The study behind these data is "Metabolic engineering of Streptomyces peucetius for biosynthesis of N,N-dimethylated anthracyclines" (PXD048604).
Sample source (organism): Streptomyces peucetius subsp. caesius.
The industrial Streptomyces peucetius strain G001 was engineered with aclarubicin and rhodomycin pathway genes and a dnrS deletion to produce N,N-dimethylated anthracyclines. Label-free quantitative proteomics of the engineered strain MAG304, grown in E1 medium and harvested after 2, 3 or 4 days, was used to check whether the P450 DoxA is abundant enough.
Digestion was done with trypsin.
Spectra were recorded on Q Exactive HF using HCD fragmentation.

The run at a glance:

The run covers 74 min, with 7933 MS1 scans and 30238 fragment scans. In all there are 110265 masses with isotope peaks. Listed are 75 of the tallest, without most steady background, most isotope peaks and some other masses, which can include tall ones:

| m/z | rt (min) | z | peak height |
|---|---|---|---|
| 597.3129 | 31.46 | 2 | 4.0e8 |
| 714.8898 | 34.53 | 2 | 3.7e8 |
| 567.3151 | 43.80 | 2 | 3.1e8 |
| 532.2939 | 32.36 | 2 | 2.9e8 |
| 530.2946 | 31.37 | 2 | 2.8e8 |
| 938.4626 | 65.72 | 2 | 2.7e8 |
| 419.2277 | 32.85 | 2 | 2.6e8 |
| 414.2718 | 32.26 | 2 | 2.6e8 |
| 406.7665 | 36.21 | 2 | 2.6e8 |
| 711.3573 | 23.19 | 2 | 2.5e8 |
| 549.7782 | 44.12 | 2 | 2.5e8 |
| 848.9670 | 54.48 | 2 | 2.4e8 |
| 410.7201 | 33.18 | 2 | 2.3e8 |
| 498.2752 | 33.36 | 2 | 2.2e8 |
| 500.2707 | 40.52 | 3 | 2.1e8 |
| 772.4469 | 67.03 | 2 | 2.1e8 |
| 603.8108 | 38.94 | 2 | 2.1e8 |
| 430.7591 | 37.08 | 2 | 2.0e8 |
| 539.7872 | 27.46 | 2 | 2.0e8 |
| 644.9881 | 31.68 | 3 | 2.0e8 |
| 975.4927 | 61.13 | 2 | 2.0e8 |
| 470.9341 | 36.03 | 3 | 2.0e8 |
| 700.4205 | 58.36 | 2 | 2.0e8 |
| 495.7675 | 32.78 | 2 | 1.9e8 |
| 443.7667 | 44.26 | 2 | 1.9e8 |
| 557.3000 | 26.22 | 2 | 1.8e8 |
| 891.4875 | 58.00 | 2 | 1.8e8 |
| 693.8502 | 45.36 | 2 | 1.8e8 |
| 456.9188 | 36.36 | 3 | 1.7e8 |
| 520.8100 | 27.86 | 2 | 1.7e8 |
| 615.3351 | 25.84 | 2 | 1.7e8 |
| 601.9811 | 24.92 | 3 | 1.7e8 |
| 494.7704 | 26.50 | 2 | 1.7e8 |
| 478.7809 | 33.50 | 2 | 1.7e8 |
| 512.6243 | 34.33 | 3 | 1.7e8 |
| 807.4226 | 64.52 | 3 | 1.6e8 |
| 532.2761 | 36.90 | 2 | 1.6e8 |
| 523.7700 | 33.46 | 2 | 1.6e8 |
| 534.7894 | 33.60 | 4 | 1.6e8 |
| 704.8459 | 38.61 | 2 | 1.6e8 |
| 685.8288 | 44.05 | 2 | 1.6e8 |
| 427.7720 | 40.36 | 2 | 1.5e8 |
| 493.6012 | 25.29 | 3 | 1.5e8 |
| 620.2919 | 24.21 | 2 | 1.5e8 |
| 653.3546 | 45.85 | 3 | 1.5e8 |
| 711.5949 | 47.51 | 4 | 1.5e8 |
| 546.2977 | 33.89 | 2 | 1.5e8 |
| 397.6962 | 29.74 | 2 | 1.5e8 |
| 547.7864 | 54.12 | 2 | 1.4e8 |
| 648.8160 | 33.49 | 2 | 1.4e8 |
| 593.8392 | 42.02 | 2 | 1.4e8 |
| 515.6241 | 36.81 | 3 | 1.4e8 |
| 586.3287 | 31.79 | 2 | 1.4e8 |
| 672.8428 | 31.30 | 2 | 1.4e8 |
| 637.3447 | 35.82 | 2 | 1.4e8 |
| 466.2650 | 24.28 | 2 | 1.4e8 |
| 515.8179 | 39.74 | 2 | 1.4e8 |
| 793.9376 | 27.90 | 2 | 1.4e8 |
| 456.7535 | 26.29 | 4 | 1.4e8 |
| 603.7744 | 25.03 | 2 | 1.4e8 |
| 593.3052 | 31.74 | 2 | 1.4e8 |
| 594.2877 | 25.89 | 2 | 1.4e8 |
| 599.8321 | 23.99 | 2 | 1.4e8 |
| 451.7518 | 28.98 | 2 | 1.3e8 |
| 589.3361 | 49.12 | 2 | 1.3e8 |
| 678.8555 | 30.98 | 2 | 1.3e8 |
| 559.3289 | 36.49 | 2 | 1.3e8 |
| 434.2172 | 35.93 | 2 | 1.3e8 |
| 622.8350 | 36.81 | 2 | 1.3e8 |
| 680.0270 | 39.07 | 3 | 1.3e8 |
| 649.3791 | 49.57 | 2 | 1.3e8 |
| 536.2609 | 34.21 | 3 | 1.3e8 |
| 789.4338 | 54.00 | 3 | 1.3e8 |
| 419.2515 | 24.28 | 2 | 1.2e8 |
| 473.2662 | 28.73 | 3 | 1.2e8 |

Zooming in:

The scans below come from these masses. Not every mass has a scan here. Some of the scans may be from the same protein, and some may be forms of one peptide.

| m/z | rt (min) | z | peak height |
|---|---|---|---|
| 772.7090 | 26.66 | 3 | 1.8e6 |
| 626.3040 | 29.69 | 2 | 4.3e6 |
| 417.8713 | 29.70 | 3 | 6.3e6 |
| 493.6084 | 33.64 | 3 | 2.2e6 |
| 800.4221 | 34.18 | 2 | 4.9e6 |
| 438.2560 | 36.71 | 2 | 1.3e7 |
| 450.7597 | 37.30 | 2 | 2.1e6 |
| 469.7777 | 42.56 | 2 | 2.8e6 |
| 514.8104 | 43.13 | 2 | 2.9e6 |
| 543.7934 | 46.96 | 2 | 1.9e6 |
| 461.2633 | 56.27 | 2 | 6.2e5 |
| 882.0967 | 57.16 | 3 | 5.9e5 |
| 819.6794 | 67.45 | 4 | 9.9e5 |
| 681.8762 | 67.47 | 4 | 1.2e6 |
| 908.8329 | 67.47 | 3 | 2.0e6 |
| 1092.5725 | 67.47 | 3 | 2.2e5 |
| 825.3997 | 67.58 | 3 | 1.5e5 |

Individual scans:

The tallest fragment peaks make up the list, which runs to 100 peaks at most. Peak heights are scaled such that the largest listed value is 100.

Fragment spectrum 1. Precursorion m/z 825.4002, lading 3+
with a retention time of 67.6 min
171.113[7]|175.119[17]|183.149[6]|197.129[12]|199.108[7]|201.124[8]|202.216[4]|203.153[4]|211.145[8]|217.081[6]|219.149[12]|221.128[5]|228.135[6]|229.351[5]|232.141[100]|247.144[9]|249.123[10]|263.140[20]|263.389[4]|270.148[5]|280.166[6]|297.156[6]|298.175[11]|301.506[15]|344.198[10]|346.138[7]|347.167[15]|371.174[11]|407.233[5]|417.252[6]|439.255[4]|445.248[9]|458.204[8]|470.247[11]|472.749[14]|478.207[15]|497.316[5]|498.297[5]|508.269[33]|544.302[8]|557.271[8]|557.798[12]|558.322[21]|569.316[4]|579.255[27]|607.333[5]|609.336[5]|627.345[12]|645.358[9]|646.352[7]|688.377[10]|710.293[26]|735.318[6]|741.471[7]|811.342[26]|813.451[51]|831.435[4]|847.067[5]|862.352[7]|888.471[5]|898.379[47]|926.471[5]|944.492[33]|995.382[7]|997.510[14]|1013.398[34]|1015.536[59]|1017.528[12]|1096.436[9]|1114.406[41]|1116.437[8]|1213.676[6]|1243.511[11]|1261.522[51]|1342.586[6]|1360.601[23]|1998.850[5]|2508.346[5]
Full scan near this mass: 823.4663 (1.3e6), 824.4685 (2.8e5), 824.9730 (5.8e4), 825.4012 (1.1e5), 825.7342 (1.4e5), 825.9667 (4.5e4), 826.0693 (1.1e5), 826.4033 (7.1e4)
Peptide matches:
#1 TPVFLSPAMAVVFTDSTMTMDGR | 0.98
Matched peaks: 171.113 a2+, 175.119 y1+, 197.129 internal PV, 199.108 b2+, 201.124 internal LS, 217.081 internal TD, 219.149 internal VF-CO, 221.128 internal FT-CO, 232.141 y2+, 247.144 internal VF, 249.123 internal FT, 280.166 b3-H2O+, 298.175 b3+, 344.198 internal PVF, 347.167 y3+, 371.174 internal PAMA, 417.252 a4+, 445.248 b4+, 478.207 y4+, 558.322 b5+, 569.316 internal PAMAVV, 579.255 y5+, 627.345 b6-H2O+, 645.358 b6+, 710.293 y6+, 811.342 y7+, 813.451 b8+, 898.379 y8+, 926.471 b9-H2O+, 944.492 b9+, 995.382 y9-H2O+, 997.510 b10-H2O+, 1013.398 y9+, 1015.536 b10+, 1096.436 y10-H2O+, 1213.676 b12+, 1243.511 y11-H2O+, 1261.522 y11+, 1342.586 y12-H2O+, 1360.601 y12+

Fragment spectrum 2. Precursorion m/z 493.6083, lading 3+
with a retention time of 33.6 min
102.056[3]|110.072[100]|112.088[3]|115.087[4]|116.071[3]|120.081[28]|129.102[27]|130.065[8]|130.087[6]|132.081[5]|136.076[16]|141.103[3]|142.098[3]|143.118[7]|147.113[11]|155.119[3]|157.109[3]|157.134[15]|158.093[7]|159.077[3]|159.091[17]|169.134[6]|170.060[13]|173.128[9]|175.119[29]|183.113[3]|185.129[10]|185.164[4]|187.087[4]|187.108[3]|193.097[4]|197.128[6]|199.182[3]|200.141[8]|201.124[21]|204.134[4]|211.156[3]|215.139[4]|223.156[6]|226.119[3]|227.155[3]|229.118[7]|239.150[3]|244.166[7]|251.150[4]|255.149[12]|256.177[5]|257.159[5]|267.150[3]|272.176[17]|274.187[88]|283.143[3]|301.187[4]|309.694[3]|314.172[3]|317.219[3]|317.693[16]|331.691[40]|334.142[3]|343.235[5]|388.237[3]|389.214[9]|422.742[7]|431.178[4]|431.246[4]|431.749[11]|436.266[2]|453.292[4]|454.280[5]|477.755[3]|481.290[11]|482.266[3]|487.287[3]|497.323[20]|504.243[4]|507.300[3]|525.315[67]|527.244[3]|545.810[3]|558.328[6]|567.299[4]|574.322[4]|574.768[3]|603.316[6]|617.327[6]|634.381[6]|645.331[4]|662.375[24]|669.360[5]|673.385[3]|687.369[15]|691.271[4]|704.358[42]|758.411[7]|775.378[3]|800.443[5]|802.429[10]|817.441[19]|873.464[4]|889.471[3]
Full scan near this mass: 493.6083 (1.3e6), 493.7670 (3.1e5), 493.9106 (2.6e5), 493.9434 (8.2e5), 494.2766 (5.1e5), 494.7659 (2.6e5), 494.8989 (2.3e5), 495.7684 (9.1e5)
Peptide matches:
#1 RVPTAHISLDDVR | 0.99
Matched peaks: 110.072 Imm-H, 112.088 Imm-R-NH3, 120.081 b2-NH3++, 157.109 y1-H2O+, 158.093 y1-NH3+, 169.134 internal VP-CO, 173.128 internal IS-CO, 175.119 y1+, 183.113 internal IS-H2O, 197.128 internal VP, 201.124 internal IS, 223.156 internal HI-CO, 229.118 internal LD, 239.150 b2-NH3+, 251.150 internal HI, 256.177 b2+, 257.159 y2-NH3+, 274.187 y2+, 331.691 b6++, 388.237 b7++, 389.214 y3+, 422.742 b8-H2O++, 431.178 internal SLDD, 431.749 b8++, 436.266 b4-H2O+, 454.280 b4+, 477.755 y8++, 497.323 a5+, 504.243 y4+, 507.300 b5-H2O+, 525.315 b5+, 545.810 b10++, 603.316 b11++, 617.327 y5+, 634.381 a6+, 662.375 b6+, 704.358 y6+, 817.441 y7+

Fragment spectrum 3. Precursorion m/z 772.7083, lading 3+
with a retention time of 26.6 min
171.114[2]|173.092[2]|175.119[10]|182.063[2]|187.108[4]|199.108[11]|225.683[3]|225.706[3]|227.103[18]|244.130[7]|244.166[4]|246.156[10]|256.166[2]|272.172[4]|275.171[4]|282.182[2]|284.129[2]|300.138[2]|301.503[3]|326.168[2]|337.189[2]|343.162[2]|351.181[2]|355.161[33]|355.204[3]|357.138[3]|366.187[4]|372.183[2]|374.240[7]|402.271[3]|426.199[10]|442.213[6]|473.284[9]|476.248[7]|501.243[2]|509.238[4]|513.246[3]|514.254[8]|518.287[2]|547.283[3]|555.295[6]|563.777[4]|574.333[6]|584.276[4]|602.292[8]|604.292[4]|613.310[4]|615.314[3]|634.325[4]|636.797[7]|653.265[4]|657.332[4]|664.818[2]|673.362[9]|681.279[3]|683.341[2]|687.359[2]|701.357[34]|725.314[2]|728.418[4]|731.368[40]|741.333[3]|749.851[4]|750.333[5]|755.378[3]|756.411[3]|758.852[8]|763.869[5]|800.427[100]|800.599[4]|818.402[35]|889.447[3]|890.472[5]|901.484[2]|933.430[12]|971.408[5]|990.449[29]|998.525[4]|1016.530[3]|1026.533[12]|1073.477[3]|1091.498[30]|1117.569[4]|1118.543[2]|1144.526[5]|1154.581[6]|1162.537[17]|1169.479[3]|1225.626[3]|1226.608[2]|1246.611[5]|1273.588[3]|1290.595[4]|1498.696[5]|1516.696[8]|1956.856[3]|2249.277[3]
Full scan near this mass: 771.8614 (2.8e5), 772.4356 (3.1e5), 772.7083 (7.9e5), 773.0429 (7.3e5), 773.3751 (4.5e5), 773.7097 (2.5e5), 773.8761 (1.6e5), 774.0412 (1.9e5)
Peptide matches:
#1 TRGGETVVPEQATGDSPSATEAR | 0.99
Matched peaks: 173.092 internal AT, 175.119 y1+, 199.108 internal PE-CO, 227.103 internal PE, 246.156 y2+, 343.162 internal SPSA, 351.181 b7++, 355.161 internal PEQ, 357.138 internal GDSP, 366.187 y7++, 426.199 internal PEQA, 476.248 y4+, 501.243 b5+, 547.283 y5+, 584.276 b6-H2O+, 602.292 b6+, 613.310 b12++, 634.325 y6+, 636.797 y13-H2O++, 673.362 a7+, 683.341 b7-H2O+, 701.357 b7+, 731.368 y7+, 749.851 b15++, 750.333 y15-NH3++, 758.852 y15++, 800.427 b8+, 818.402 y8+, 933.430 y9+, 990.449 y10+, 998.525 a10+, 1026.533 b10+, 1073.477 y11-H2O+, 1091.498 y11+, 1144.526 y12-H2O+, 1154.581 b11+, 1162.537 y12+, 1225.626 b12+, 1290.595 y13+, 1516.696 y15+

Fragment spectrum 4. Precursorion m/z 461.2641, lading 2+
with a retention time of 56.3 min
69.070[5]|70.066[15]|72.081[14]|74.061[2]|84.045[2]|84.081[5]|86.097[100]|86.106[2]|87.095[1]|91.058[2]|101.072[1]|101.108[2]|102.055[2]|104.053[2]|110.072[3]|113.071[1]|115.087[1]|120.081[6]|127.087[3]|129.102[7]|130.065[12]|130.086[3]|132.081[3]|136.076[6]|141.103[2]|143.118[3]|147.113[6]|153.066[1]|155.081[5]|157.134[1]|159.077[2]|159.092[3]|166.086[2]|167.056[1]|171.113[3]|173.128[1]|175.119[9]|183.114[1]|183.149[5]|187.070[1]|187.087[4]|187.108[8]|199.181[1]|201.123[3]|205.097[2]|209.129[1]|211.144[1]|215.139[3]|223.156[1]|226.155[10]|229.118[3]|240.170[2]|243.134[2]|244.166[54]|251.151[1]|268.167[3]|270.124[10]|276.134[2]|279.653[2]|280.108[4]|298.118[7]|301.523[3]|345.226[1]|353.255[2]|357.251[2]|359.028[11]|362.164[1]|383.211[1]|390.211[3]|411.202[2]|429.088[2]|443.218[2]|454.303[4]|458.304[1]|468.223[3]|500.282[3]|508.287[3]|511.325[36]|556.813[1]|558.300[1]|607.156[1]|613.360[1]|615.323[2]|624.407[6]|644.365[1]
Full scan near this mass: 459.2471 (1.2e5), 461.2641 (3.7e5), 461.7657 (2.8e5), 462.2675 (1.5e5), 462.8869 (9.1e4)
Peptide matches:
#1 [Gln->pyro-Glu]-QWIGPLPK | 0.99
Matched peaks: 70.066 Imm-P, 84.045 a1+, 84.081 Imm-K-NH3, 86.097 Imm-L/I, 101.072 Imm-Q, 101.108 Imm-K, 127.087 internal GP-CO, 129.102 y1-H2O+, 130.086 y1-NH3+, 143.118 internal IG-CO, 147.113 y1+, 155.081 internal GP, 159.092 Imm-W, 171.113 internal IG, 183.149 internal PL-CO, 211.144 internal PL, 226.155 y2-H2O+, 244.166 y2+, 268.167 internal IGP, 270.124 a2+, 280.108 b2-H2O+, 298.118 b2+, 357.251 y3+, 383.211 a3+, 411.202 b3+, 454.303 y4+, 468.223 b4+, 511.325 y5+, 624.407 y6+

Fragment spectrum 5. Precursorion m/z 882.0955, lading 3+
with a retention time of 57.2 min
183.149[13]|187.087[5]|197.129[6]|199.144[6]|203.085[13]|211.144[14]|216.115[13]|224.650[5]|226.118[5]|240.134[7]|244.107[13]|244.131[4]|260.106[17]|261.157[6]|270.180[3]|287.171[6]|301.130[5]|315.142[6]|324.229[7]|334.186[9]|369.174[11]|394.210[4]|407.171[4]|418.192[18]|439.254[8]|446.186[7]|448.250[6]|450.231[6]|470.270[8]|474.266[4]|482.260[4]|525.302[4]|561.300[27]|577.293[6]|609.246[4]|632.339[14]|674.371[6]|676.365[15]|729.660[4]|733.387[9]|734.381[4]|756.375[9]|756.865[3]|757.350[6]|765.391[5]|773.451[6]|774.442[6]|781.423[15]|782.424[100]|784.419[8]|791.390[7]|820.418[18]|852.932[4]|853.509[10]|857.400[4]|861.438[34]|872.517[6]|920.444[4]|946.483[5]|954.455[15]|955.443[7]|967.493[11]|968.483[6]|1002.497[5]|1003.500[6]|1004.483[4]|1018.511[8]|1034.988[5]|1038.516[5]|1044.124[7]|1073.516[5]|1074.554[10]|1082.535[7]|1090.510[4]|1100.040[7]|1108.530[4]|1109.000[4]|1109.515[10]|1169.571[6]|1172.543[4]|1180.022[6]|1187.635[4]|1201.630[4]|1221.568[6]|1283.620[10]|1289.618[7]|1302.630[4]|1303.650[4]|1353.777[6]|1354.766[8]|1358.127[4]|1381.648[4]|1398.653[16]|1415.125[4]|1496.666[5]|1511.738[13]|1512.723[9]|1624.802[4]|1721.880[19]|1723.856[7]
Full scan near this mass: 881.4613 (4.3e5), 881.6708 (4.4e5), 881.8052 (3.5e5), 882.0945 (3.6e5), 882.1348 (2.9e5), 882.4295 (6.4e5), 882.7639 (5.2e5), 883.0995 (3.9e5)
Peptide matches:
#1 MAGWYGSGLPIIDNSKYDVETTAR | 0.99
Matched peaks: 203.085 b2+, 216.115 y4-NH3++, 260.106 b3+, 315.142 internal AGW, 324.229 internal LPI, 407.171 internal GWY, 418.192 a4+, 439.254 internal PIID, 446.186 b4+, 448.250 y4+, 577.293 y5+, 609.246 b5+, 676.365 y6+, 756.375 y13++, 791.390 y7+, 852.932 y15-NH3++, 861.438 y15++, 946.483 y17++, 954.455 y8+, 1018.511 y19++, 1082.535 y9+, 1090.510 b20-NH3++, 1100.040 y20++, 1169.571 y10+, 1283.620 y11+, 1381.648 y12-NH3+, 1398.653 y12+, 1511.738 y13+, 1624.802 y14+, 1721.880 y15+

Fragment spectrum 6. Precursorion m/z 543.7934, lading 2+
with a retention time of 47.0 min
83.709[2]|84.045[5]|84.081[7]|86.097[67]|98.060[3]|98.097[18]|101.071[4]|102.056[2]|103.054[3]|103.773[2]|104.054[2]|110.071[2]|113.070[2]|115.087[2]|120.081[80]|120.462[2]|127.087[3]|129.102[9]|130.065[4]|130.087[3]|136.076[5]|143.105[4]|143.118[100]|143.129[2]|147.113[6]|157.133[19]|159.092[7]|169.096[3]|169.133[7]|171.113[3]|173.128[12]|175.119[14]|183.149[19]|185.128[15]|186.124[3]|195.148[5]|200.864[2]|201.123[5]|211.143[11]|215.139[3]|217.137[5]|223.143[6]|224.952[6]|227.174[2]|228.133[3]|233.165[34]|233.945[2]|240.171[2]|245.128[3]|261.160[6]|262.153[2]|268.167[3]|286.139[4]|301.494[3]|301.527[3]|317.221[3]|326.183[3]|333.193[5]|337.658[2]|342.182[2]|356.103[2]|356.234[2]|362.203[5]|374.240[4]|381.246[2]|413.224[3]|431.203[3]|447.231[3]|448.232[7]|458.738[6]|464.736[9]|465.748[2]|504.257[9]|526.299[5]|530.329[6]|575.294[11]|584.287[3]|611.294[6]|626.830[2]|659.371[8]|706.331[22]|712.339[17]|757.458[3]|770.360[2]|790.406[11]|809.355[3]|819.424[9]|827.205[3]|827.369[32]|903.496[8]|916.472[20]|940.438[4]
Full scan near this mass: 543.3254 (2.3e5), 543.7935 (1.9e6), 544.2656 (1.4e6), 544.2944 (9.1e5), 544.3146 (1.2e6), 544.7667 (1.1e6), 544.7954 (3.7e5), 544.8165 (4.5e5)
Peptide matches:
#1 [Carbamidomethyl]-IPLMAGNWK | 0.90
Matched peaks: 84.081 Imm-K-NH3, 86.097 Imm-L/I, 104.054 Imm-M, 129.102 y1-H2O+, 130.087 y1-NH3+, 143.118 a1+, 147.113 y1+, 159.092 Imm-W, 171.113 b1+, 240.171 a2+, 268.167 b2+, 333.193 y2+, 342.182 internal PLM, 381.246 b3+, 413.224 internal PLMA, 447.231 y3+, 458.738 y8++, 504.257 y4+, 575.294 y5+, 584.287 internal PLMAGN, 706.331 y6+, 819.424 y7+, 916.472 y8+

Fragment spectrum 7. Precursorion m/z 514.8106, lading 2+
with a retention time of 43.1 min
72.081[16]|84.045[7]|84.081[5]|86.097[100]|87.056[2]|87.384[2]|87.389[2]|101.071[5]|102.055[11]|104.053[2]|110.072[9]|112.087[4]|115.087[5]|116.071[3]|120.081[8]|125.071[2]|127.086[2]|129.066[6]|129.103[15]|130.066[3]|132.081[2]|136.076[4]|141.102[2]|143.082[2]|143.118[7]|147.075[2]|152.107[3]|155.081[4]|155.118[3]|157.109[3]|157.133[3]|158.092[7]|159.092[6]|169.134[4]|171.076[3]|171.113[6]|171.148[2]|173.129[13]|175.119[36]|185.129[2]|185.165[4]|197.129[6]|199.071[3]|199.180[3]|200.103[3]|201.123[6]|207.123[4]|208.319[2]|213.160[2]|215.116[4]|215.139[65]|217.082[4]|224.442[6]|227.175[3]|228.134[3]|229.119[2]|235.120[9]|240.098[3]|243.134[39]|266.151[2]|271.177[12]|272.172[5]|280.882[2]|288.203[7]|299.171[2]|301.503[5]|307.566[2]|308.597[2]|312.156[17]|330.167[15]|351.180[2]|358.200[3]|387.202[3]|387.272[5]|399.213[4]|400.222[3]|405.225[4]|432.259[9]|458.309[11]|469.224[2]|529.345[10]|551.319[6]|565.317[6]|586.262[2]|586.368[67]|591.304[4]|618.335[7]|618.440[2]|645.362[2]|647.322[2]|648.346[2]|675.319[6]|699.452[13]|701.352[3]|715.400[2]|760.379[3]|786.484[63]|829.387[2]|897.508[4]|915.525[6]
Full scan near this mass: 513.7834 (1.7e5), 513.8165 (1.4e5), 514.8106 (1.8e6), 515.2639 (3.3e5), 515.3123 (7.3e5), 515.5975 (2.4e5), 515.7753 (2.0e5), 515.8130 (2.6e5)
Peptide matches:
#1 LESLGAAVLR | 0.99
Matched peaks: 72.081 Imm-V, 84.045 Imm-E-H2O, 86.097 Imm-L/I, 101.071 internal GA-CO, 102.055 Imm-E, 112.087 Imm-R-NH3, 115.087 internal AA-CO, 129.066 internal GA, 143.082 internal AA, 143.118 internal LG-CO, 157.109 y1-H2O+, 158.092 y1-NH3+, 171.113 internal LG, 173.129 internal SL-CO, 175.119 y1+, 185.165 internal VL-CO, 199.071 internal ES-H2O, 200.103 internal GAA, 201.123 internal SL, 213.160 internal VL, 215.139 a2+, 217.082 internal ES, 243.134 b2+, 271.177 y2-NH3+, 288.203 y2+, 299.171 internal GAAV, 312.156 b3-H2O+, 330.167 b3+, 387.272 y3+, 458.309 y4+, 529.345 y5+, 586.368 y6+, 699.452 y7+, 786.484 y8+, 897.508 y9-H2O+, 915.525 y9+

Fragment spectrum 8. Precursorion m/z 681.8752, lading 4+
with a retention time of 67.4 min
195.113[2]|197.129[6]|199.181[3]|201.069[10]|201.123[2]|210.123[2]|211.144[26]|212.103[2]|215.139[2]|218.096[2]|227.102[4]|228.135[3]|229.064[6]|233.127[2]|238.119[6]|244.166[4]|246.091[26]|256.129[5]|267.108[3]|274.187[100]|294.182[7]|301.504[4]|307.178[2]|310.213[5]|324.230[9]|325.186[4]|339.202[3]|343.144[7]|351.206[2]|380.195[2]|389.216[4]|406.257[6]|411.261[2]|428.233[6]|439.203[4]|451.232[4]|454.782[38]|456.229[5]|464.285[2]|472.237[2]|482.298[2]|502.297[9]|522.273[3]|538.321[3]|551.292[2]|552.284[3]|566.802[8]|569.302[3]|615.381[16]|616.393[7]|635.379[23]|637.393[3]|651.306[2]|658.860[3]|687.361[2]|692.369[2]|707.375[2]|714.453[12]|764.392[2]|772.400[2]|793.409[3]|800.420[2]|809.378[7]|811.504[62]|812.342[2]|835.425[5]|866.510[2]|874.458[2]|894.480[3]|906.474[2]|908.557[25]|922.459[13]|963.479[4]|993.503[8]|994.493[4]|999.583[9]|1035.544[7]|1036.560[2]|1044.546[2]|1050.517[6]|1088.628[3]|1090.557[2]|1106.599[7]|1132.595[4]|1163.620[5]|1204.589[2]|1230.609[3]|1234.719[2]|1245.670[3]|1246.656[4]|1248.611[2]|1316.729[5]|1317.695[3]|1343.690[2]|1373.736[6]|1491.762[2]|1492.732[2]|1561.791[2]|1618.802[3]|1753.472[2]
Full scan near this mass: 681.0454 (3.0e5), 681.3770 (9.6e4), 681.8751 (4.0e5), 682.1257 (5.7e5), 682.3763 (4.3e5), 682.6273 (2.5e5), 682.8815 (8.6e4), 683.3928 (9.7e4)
Peptide matches:
#1 MNPIISAAELAHELAGPTPPVLLDVR | 0.99
Matched peaks: 195.113 y3++, 197.129 internal PV, 201.123 internal IS, 211.144 internal PI, 212.103 internal NP, 218.096 a2+, 229.064 b2-NH3+, 238.119 internal GPT-H2O, 246.091 b2+, 256.129 internal GPT, 267.108 internal HE, 274.187 y2+, 294.182 internal PPV, 310.213 internal PVL, 324.230 internal PII, 325.186 internal NPI, 339.202 internal LAGP, 343.144 b3+, 380.195 internal HEL, 389.216 y3+, 406.257 y7++, 411.261 internal PIIS, 428.233 a4+, 439.203 b4-NH3+, 451.232 internal ELAH, 454.782 y8++, 456.229 b4+, 482.298 internal PIISA, 502.297 y4+, 538.321 internal PVLLD, 551.292 b5-H2O+, 552.284 b5-NH3+, 569.302 b5+, 615.381 y5+, 635.379 internal PPVLLD, 637.393 internal PVLLDV, 714.453 y6+, 772.400 b15-H2O++, 811.504 y7+, 908.557 y8+, 1234.719 y12+, 1561.791 b15+, 1618.802 b16+

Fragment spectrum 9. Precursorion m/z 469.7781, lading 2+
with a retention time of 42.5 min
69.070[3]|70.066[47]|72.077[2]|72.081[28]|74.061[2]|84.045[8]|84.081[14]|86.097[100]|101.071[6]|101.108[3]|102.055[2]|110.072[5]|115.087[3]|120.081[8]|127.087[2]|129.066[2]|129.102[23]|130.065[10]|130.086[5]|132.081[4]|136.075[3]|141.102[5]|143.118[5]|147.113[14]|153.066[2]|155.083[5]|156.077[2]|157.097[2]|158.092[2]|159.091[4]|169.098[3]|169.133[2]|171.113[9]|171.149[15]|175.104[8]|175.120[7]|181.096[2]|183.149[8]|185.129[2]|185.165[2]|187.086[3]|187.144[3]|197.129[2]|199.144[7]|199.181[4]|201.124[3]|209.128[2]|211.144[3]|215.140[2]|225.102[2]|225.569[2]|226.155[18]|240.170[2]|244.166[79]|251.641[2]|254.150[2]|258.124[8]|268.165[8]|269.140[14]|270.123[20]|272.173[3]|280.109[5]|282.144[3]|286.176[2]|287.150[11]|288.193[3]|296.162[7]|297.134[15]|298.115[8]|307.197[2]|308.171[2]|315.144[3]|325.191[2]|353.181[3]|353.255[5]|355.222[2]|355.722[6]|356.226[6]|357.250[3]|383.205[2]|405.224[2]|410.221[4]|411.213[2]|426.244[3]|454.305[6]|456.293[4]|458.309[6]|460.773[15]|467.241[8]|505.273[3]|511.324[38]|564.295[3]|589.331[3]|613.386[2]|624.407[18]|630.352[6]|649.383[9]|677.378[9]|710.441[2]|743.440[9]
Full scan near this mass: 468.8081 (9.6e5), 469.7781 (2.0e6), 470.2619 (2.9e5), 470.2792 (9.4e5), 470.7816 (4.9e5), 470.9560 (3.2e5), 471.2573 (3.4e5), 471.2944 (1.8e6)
Compared with scan 4, the neutral mass is about 17.03 Da heavier. Recurring here: scan 4's y1+, y2+, y3+, y4+, y5+ and y6+. Moved by the same mass: that scan's b2+ to 315.144.
Peptide matches:
#1 QWIGPLPK | 0.99
Matched peaks: 70.066 Imm-P, 84.045 Imm-Q-NH3, 84.081 Imm-K-NH3, 86.097 Imm-L/I, 101.071 a1+, 101.108 Imm-K, 127.087 internal GP-CO, 129.102 y1-H2O+, 130.086 y1-NH3+, 143.118 internal IG-CO, 147.113 y1+, 155.083 internal GP, 159.091 Imm-W, 171.113 internal IG, 183.149 internal PL-CO, 211.144 internal PL, 226.155 y2-H2O+, 244.166 y2+, 268.165 internal IGP, 287.150 a2+, 297.134 b2-H2O+, 298.115 b2-NH3+, 315.144 b2+, 357.250 y3+, 410.221 b3-H2O+, 454.305 y4+, 460.773 precursor-H2O++, 467.241 b4-H2O+, 511.324 y5+, 564.295 b5-H2O+, 624.407 y6+, 677.378 b6-H2O+

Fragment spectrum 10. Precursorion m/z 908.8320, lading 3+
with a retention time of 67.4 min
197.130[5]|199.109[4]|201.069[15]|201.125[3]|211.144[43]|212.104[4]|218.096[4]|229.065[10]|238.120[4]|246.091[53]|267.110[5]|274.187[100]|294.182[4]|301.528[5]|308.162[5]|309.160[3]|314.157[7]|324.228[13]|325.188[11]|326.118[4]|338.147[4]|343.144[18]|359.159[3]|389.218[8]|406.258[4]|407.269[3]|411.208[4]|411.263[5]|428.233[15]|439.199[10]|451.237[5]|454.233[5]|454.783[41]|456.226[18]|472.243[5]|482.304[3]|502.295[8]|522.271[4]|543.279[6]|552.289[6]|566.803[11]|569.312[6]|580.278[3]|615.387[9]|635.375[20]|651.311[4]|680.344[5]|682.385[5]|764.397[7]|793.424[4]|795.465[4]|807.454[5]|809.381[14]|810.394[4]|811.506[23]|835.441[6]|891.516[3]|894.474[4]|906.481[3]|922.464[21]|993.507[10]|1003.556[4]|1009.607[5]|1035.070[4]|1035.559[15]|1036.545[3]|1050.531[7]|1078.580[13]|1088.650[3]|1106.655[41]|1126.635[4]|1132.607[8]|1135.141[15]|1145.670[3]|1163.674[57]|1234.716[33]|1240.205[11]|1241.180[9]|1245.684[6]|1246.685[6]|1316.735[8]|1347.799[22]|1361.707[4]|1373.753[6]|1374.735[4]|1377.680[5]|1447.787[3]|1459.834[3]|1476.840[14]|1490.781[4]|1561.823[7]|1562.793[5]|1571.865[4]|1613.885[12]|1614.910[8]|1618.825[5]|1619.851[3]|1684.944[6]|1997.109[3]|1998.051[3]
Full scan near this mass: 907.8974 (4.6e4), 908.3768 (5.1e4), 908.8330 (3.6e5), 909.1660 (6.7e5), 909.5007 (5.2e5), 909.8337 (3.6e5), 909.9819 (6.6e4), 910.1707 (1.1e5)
Same neutral mass as scan 8, at another charge and at about the same time. The peaks in common include scan 8's y2+, y3+, y4+, y5+, y7+, y7++, y8++ and y12+.
Peptide matches:
#1 MNPIISAAELAHELAGPTPPVLLDVR | 0.99
Matched peaks: 197.130 internal PV, 199.109 internal PT, 201.125 internal IS, 211.144 internal PI, 212.104 internal NP, 218.096 a2+, 229.065 b2-NH3+, 246.091 b2+, 267.110 internal HE, 274.187 y2+, 294.182 internal PPV, 324.228 internal PII, 325.188 internal NPI, 326.118 b3-NH3+, 338.147 internal AHE, 343.144 b3+, 359.159 internal SAAE, 389.218 y3+, 406.258 y7++, 407.269 internal PPVL, 411.263 internal PIIS, 428.233 a4+, 439.199 b4-NH3+, 454.783 y8++, 456.226 b4+, 502.295 y4+, 552.289 b5-NH3+, 569.312 b5+, 615.387 y5+, 635.375 internal PPVLLD, 680.344 b13-H2O++, 807.454 y15++, 811.506 y7+, 891.516 y8-NH3+, 1009.607 y9+, 1035.070 y20++, 1078.580 y21++, 1088.650 y10-H2O+, 1106.655 y10+, 1126.635 y22-NH3++, 1135.141 y22++, 1145.670 y11-H2O+, 1163.674 y11+, 1234.716 y12+, 1240.205 y24++, 1347.799 y13+, 1377.680 b13+, 1459.834 y14-NH3+, 1476.840 y14+, 1490.781 b14+, 1561.823 b15+, 1613.885 y15+, 1618.825 b16+, 1684.944 y16+

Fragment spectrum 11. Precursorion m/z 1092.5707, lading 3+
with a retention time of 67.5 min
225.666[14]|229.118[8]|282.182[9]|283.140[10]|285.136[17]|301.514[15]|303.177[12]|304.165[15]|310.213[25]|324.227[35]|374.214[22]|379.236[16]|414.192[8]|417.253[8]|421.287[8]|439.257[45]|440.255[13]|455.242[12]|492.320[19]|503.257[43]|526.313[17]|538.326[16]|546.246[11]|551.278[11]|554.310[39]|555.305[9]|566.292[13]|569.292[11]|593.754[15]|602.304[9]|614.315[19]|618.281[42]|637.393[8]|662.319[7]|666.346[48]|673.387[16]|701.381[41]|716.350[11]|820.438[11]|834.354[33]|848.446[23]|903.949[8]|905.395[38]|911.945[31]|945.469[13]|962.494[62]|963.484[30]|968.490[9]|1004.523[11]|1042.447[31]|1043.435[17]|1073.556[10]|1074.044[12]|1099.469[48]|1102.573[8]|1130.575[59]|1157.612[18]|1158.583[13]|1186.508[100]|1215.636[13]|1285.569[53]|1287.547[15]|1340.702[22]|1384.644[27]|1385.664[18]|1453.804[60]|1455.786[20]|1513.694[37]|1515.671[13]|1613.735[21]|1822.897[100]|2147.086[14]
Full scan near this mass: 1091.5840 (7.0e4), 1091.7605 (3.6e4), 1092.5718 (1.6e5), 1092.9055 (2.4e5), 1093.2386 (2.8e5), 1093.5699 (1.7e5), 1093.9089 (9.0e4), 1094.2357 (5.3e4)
Peptide matches:
#1 FVGLHFFNPAPLLPLVEVVSGHATDDEAAGR | 0.99
Matched peaks: 229.118 internal VE, 282.182 internal APL, 283.140 internal NPA, 285.136 internal HF, 303.177 y3+, 304.165 b3+, 310.213 internal PLV, 324.227 internal PLL, 374.214 y4+, 379.236 internal PAPL, 417.253 b4+, 439.257 internal PLVE, 455.242 internal GLHF, 492.320 internal PAPLL, 503.257 y5+, 526.313 a5+, 538.326 internal PLVEV, 546.246 internal HFFN, 554.310 b5+, 593.754 y12++, 614.315 b11++, 618.281 y6+, 637.393 internal PLVEVV, 701.381 b6+, 834.354 y8+, 848.446 b7+, 905.395 y9+, 911.945 y18++, 945.469 b8-NH3+, 962.494 b8+, 968.490 y19++, 1042.447 y10+, 1073.556 y21++, 1099.469 y11+, 1130.575 b10+, 1157.612 y23++, 1186.508 y12+, 1285.569 y13+, 1340.702 b12+, 1384.644 y14+, 1453.804 b13+, 1513.694 y15+, 1822.897 y18+

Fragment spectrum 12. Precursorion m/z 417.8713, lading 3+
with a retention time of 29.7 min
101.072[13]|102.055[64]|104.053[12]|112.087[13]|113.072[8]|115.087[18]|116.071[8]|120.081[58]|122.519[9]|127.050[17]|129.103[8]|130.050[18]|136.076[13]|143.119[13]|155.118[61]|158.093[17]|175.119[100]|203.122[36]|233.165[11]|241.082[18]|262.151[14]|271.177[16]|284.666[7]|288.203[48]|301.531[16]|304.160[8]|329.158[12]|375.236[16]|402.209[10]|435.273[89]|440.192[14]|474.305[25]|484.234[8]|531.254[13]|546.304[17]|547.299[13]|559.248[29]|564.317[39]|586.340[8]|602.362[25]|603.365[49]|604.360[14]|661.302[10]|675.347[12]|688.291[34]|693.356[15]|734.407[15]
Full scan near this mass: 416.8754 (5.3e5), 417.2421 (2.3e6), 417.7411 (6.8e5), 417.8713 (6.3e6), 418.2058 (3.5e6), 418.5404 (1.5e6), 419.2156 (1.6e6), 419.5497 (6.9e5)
Peptide matches:
#1 GDRTEEEFLR | 0.99
Matched peaks: 102.055 Imm-E, 112.087 Imm-R-NH3, 120.081 Imm-F, 158.093 y1-NH3+, 175.119 y1+, 271.177 y2-NH3+, 288.203 y2+, 329.158 b3+, 435.273 y3+, 531.254 a5+, 546.304 y4-H2O+, 559.248 b5+, 564.317 y4+, 675.347 y5-H2O+, 688.291 b6+, 693.356 y5+

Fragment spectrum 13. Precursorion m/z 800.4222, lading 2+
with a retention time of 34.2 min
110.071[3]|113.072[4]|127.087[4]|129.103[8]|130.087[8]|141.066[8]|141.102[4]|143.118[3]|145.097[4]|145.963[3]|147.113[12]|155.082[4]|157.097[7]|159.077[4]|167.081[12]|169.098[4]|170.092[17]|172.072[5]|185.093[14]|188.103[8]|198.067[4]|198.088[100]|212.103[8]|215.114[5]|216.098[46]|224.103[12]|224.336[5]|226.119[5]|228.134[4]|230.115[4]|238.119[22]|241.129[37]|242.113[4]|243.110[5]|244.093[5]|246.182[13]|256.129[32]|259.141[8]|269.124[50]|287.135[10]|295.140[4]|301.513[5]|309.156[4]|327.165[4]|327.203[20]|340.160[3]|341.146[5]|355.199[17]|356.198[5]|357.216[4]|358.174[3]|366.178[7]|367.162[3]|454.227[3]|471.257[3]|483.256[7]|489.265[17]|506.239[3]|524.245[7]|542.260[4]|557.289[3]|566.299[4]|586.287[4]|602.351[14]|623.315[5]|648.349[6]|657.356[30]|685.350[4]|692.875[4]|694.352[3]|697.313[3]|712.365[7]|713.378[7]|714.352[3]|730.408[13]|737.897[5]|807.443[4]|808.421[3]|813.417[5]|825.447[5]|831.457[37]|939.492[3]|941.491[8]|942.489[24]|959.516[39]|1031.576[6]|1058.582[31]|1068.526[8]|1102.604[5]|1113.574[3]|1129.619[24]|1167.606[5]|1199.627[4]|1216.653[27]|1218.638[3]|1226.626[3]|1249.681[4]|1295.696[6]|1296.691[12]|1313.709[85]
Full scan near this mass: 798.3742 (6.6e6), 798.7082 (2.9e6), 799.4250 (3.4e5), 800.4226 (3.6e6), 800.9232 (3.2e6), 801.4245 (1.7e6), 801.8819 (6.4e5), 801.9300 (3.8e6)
Peptide matches:
#1 GGTAPSAVQTQLNEVK | 0.99
Matched peaks: 129.103 y1-H2O+, 130.087 y1-NH3+, 141.066 internal GT-H2O, 141.102 internal AP-CO, 147.113 y1+, 157.097 internal PS-CO, 159.077 internal GT, 167.081 internal PS-H2O, 169.098 internal AP, 185.093 internal PS, 188.103 a3+, 198.088 b3-H2O+, 212.103 internal QT-H2O, 216.098 b3+, 228.134 internal VQ, 230.115 internal QT, 238.119 internal APS-H2O, 244.093 internal NE, 246.182 y2+, 256.129 internal APS, 259.141 a4+, 269.124 b4-H2O+, 287.135 b4+, 327.165 internal GTAP, 340.160 internal QTQ-H2O, 355.199 internal PSAV, 357.216 y3-H2O+, 358.174 internal QTQ, 366.178 b5-H2O+, 471.257 y4-H2O+, 483.256 internal PSAVQ, 489.265 y4+, 524.245 b7-H2O+, 542.260 b7+, 602.351 y5+, 623.315 b8-H2O+, 648.349 y12-H2O++, 657.356 y12++, 692.875 y13++, 713.378 y6-NH3+, 730.408 y6+, 831.457 y7+, 942.489 y8-NH3+, 959.516 y8+, 1058.582 y9+, 1129.619 y10+, 1199.627 y11-NH3+, 1216.653 y11+, 1295.696 y12-H2O+, 1296.691 y12-NH3+, 1313.709 y12+

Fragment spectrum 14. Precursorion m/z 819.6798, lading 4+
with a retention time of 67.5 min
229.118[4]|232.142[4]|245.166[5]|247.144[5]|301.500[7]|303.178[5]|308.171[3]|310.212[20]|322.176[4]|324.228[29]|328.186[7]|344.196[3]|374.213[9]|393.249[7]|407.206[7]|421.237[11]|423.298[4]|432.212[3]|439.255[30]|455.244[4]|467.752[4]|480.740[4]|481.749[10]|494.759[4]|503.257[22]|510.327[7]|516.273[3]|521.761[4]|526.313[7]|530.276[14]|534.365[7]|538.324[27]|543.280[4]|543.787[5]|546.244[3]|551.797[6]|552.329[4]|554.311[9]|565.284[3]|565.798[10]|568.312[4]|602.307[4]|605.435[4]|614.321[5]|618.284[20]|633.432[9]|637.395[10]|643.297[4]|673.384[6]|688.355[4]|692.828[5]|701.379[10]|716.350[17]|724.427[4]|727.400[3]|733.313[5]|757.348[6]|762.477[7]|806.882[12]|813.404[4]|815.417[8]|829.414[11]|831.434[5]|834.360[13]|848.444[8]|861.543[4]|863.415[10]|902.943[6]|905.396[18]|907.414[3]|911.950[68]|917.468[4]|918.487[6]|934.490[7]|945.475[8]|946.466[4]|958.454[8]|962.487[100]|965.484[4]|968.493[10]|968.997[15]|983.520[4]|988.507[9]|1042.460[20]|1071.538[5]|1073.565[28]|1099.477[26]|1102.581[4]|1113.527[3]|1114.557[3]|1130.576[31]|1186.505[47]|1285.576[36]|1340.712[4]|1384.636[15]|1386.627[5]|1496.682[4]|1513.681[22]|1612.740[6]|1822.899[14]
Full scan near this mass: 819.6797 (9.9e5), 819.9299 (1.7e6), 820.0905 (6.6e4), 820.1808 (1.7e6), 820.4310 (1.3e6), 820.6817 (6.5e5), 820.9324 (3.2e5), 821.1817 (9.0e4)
The same neutral mass as scan 11, in a different charge state and at about the same time. Shared peaks include that scan's y12+, y13+, y14+, y15+, y18+, y18++, y19++ and y21++.
Peptide matches:
#1 FVGLHFFNPAPLLPLVEVVSGHATDDEAAGR | 0.99
Matched peaks: 229.118 internal VE, 232.142 y2+, 247.144 b2+, 303.178 y3+, 308.171 internal GLH, 310.212 internal PLV, 324.228 internal PLL, 328.186 internal VEV, 374.213 y4+, 423.298 internal LPLV, 439.255 internal PLVE, 455.244 internal GLHF, 481.749 b8++, 503.257 y5+, 521.761 b9-NH3++, 526.313 a5+, 530.276 b9++, 534.365 internal PLLPL, 538.324 internal PLVEV, 546.244 internal HFFN, 554.311 b5+, 565.798 b10++, 614.321 b11++, 618.284 y6+, 633.432 internal PLLPLV, 637.395 internal PLVEVV, 643.297 y13++, 673.384 a6+, 692.828 y14++, 701.379 b6+, 727.400 b13++, 733.313 y7+, 757.348 y15++, 806.882 y16++, 815.417 precursor-NH3++++, 834.360 y8+, 848.444 b7+, 863.415 y17++, 902.943 y18-H2O++, 905.396 y9+, 911.950 y18++, 934.490 a8+, 945.475 b8-NH3+, 962.487 b8+, 968.493 y19++, 968.997 y19++ isotope, 1042.460 y10+, 1073.565 y21++, 1099.477 y11+, 1102.581 a10+, 1130.576 b10+, 1186.505 y12+, 1285.576 y13+, 1340.712 b12+, 1384.636 y14+, 1496.682 y15-NH3+, 1513.681 y15+, 1612.740 y16+, 1822.899 y18+

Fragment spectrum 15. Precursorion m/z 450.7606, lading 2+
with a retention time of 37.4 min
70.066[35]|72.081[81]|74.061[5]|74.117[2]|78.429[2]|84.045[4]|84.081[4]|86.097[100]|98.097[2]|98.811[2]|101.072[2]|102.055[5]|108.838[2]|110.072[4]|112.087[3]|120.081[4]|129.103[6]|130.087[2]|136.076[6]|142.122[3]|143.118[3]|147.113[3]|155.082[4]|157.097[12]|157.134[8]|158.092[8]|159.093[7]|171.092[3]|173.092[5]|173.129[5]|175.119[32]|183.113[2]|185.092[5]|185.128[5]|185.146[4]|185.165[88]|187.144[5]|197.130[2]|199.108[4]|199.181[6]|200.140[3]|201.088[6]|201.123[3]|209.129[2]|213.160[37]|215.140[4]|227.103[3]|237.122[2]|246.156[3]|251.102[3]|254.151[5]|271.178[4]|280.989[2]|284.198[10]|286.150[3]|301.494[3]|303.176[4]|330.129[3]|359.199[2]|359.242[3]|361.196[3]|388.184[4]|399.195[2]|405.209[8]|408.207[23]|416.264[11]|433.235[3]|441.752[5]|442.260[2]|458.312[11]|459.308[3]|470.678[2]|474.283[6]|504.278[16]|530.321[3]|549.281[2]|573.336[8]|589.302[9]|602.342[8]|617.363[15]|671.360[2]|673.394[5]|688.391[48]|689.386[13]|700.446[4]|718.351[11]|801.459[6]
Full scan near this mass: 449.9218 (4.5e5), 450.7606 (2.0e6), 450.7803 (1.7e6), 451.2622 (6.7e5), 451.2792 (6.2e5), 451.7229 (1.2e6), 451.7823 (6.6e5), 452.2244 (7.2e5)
Peptide matches:
#1 VLDDVLAR | 0.99
Matched peaks: 72.081 Imm-V, 86.097 Imm-L/I, 112.087 Imm-R-NH3, 157.134 internal LA-CO, 158.092 y1-NH3+, 175.119 y1+, 185.128 internal LA, 185.165 a2+, 213.160 b2+, 246.156 y2+, 284.198 internal VLA, 330.129 internal DDV, 359.242 y3+, 441.752 precursor-H2O++, 458.312 y4+, 573.336 y5+

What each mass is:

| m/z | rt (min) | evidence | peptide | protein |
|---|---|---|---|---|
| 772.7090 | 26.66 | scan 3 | TRGGETVVPEQATGDSPSATEAR | - |
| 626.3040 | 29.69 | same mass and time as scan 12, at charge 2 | GDRTEEEFLR | - |
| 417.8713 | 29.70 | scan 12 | GDRTEEEFLR | - |
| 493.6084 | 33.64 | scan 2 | RVPTAHISLDDVR | ATP-binding protein (A0ABY6I276) |
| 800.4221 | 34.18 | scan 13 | GGTAPSAVQTQLNEVK | - |
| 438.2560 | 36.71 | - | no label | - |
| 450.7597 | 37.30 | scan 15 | VLDDVLAR | ATP-binding protein (A0ABY6I276) |
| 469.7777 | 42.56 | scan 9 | QWIGPLPK | - |
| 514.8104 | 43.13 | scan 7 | LESLGAAVLR | - |
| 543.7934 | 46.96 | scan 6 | [Carbamidomethyl]-IPLMAGNWK | - |
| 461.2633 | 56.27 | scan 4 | [Gln->pyro-Glu]-QWIGPLPK | - |
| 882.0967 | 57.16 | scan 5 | MAGWYGSGLPIIDNSKYDVETTAR | ATP-binding protein (A0ABY6I276) |
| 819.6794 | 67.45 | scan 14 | FVGLHFFNPAPLLPLVEVVSGHATDDEAAGR | - |
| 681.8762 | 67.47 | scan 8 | MNPIISAAELAHELAGPTPPVLLDVR | - |
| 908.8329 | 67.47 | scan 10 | MNPIISAAELAHELAGPTPPVLLDVR | - |
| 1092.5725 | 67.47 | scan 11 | FVGLHFFNPAPLLPLVEVVSGHATDDEAAGR | - |
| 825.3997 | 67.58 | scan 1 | TPVFLSPAMAVVFTDSTMTMDGR | - |

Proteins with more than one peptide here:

- Scans 2, 5 and 15: 3 peptides of ATP-binding protein (OGH68_06105, A0ABY6I276). These scans cover residues 133-145 and 251-282 of its 290 residues.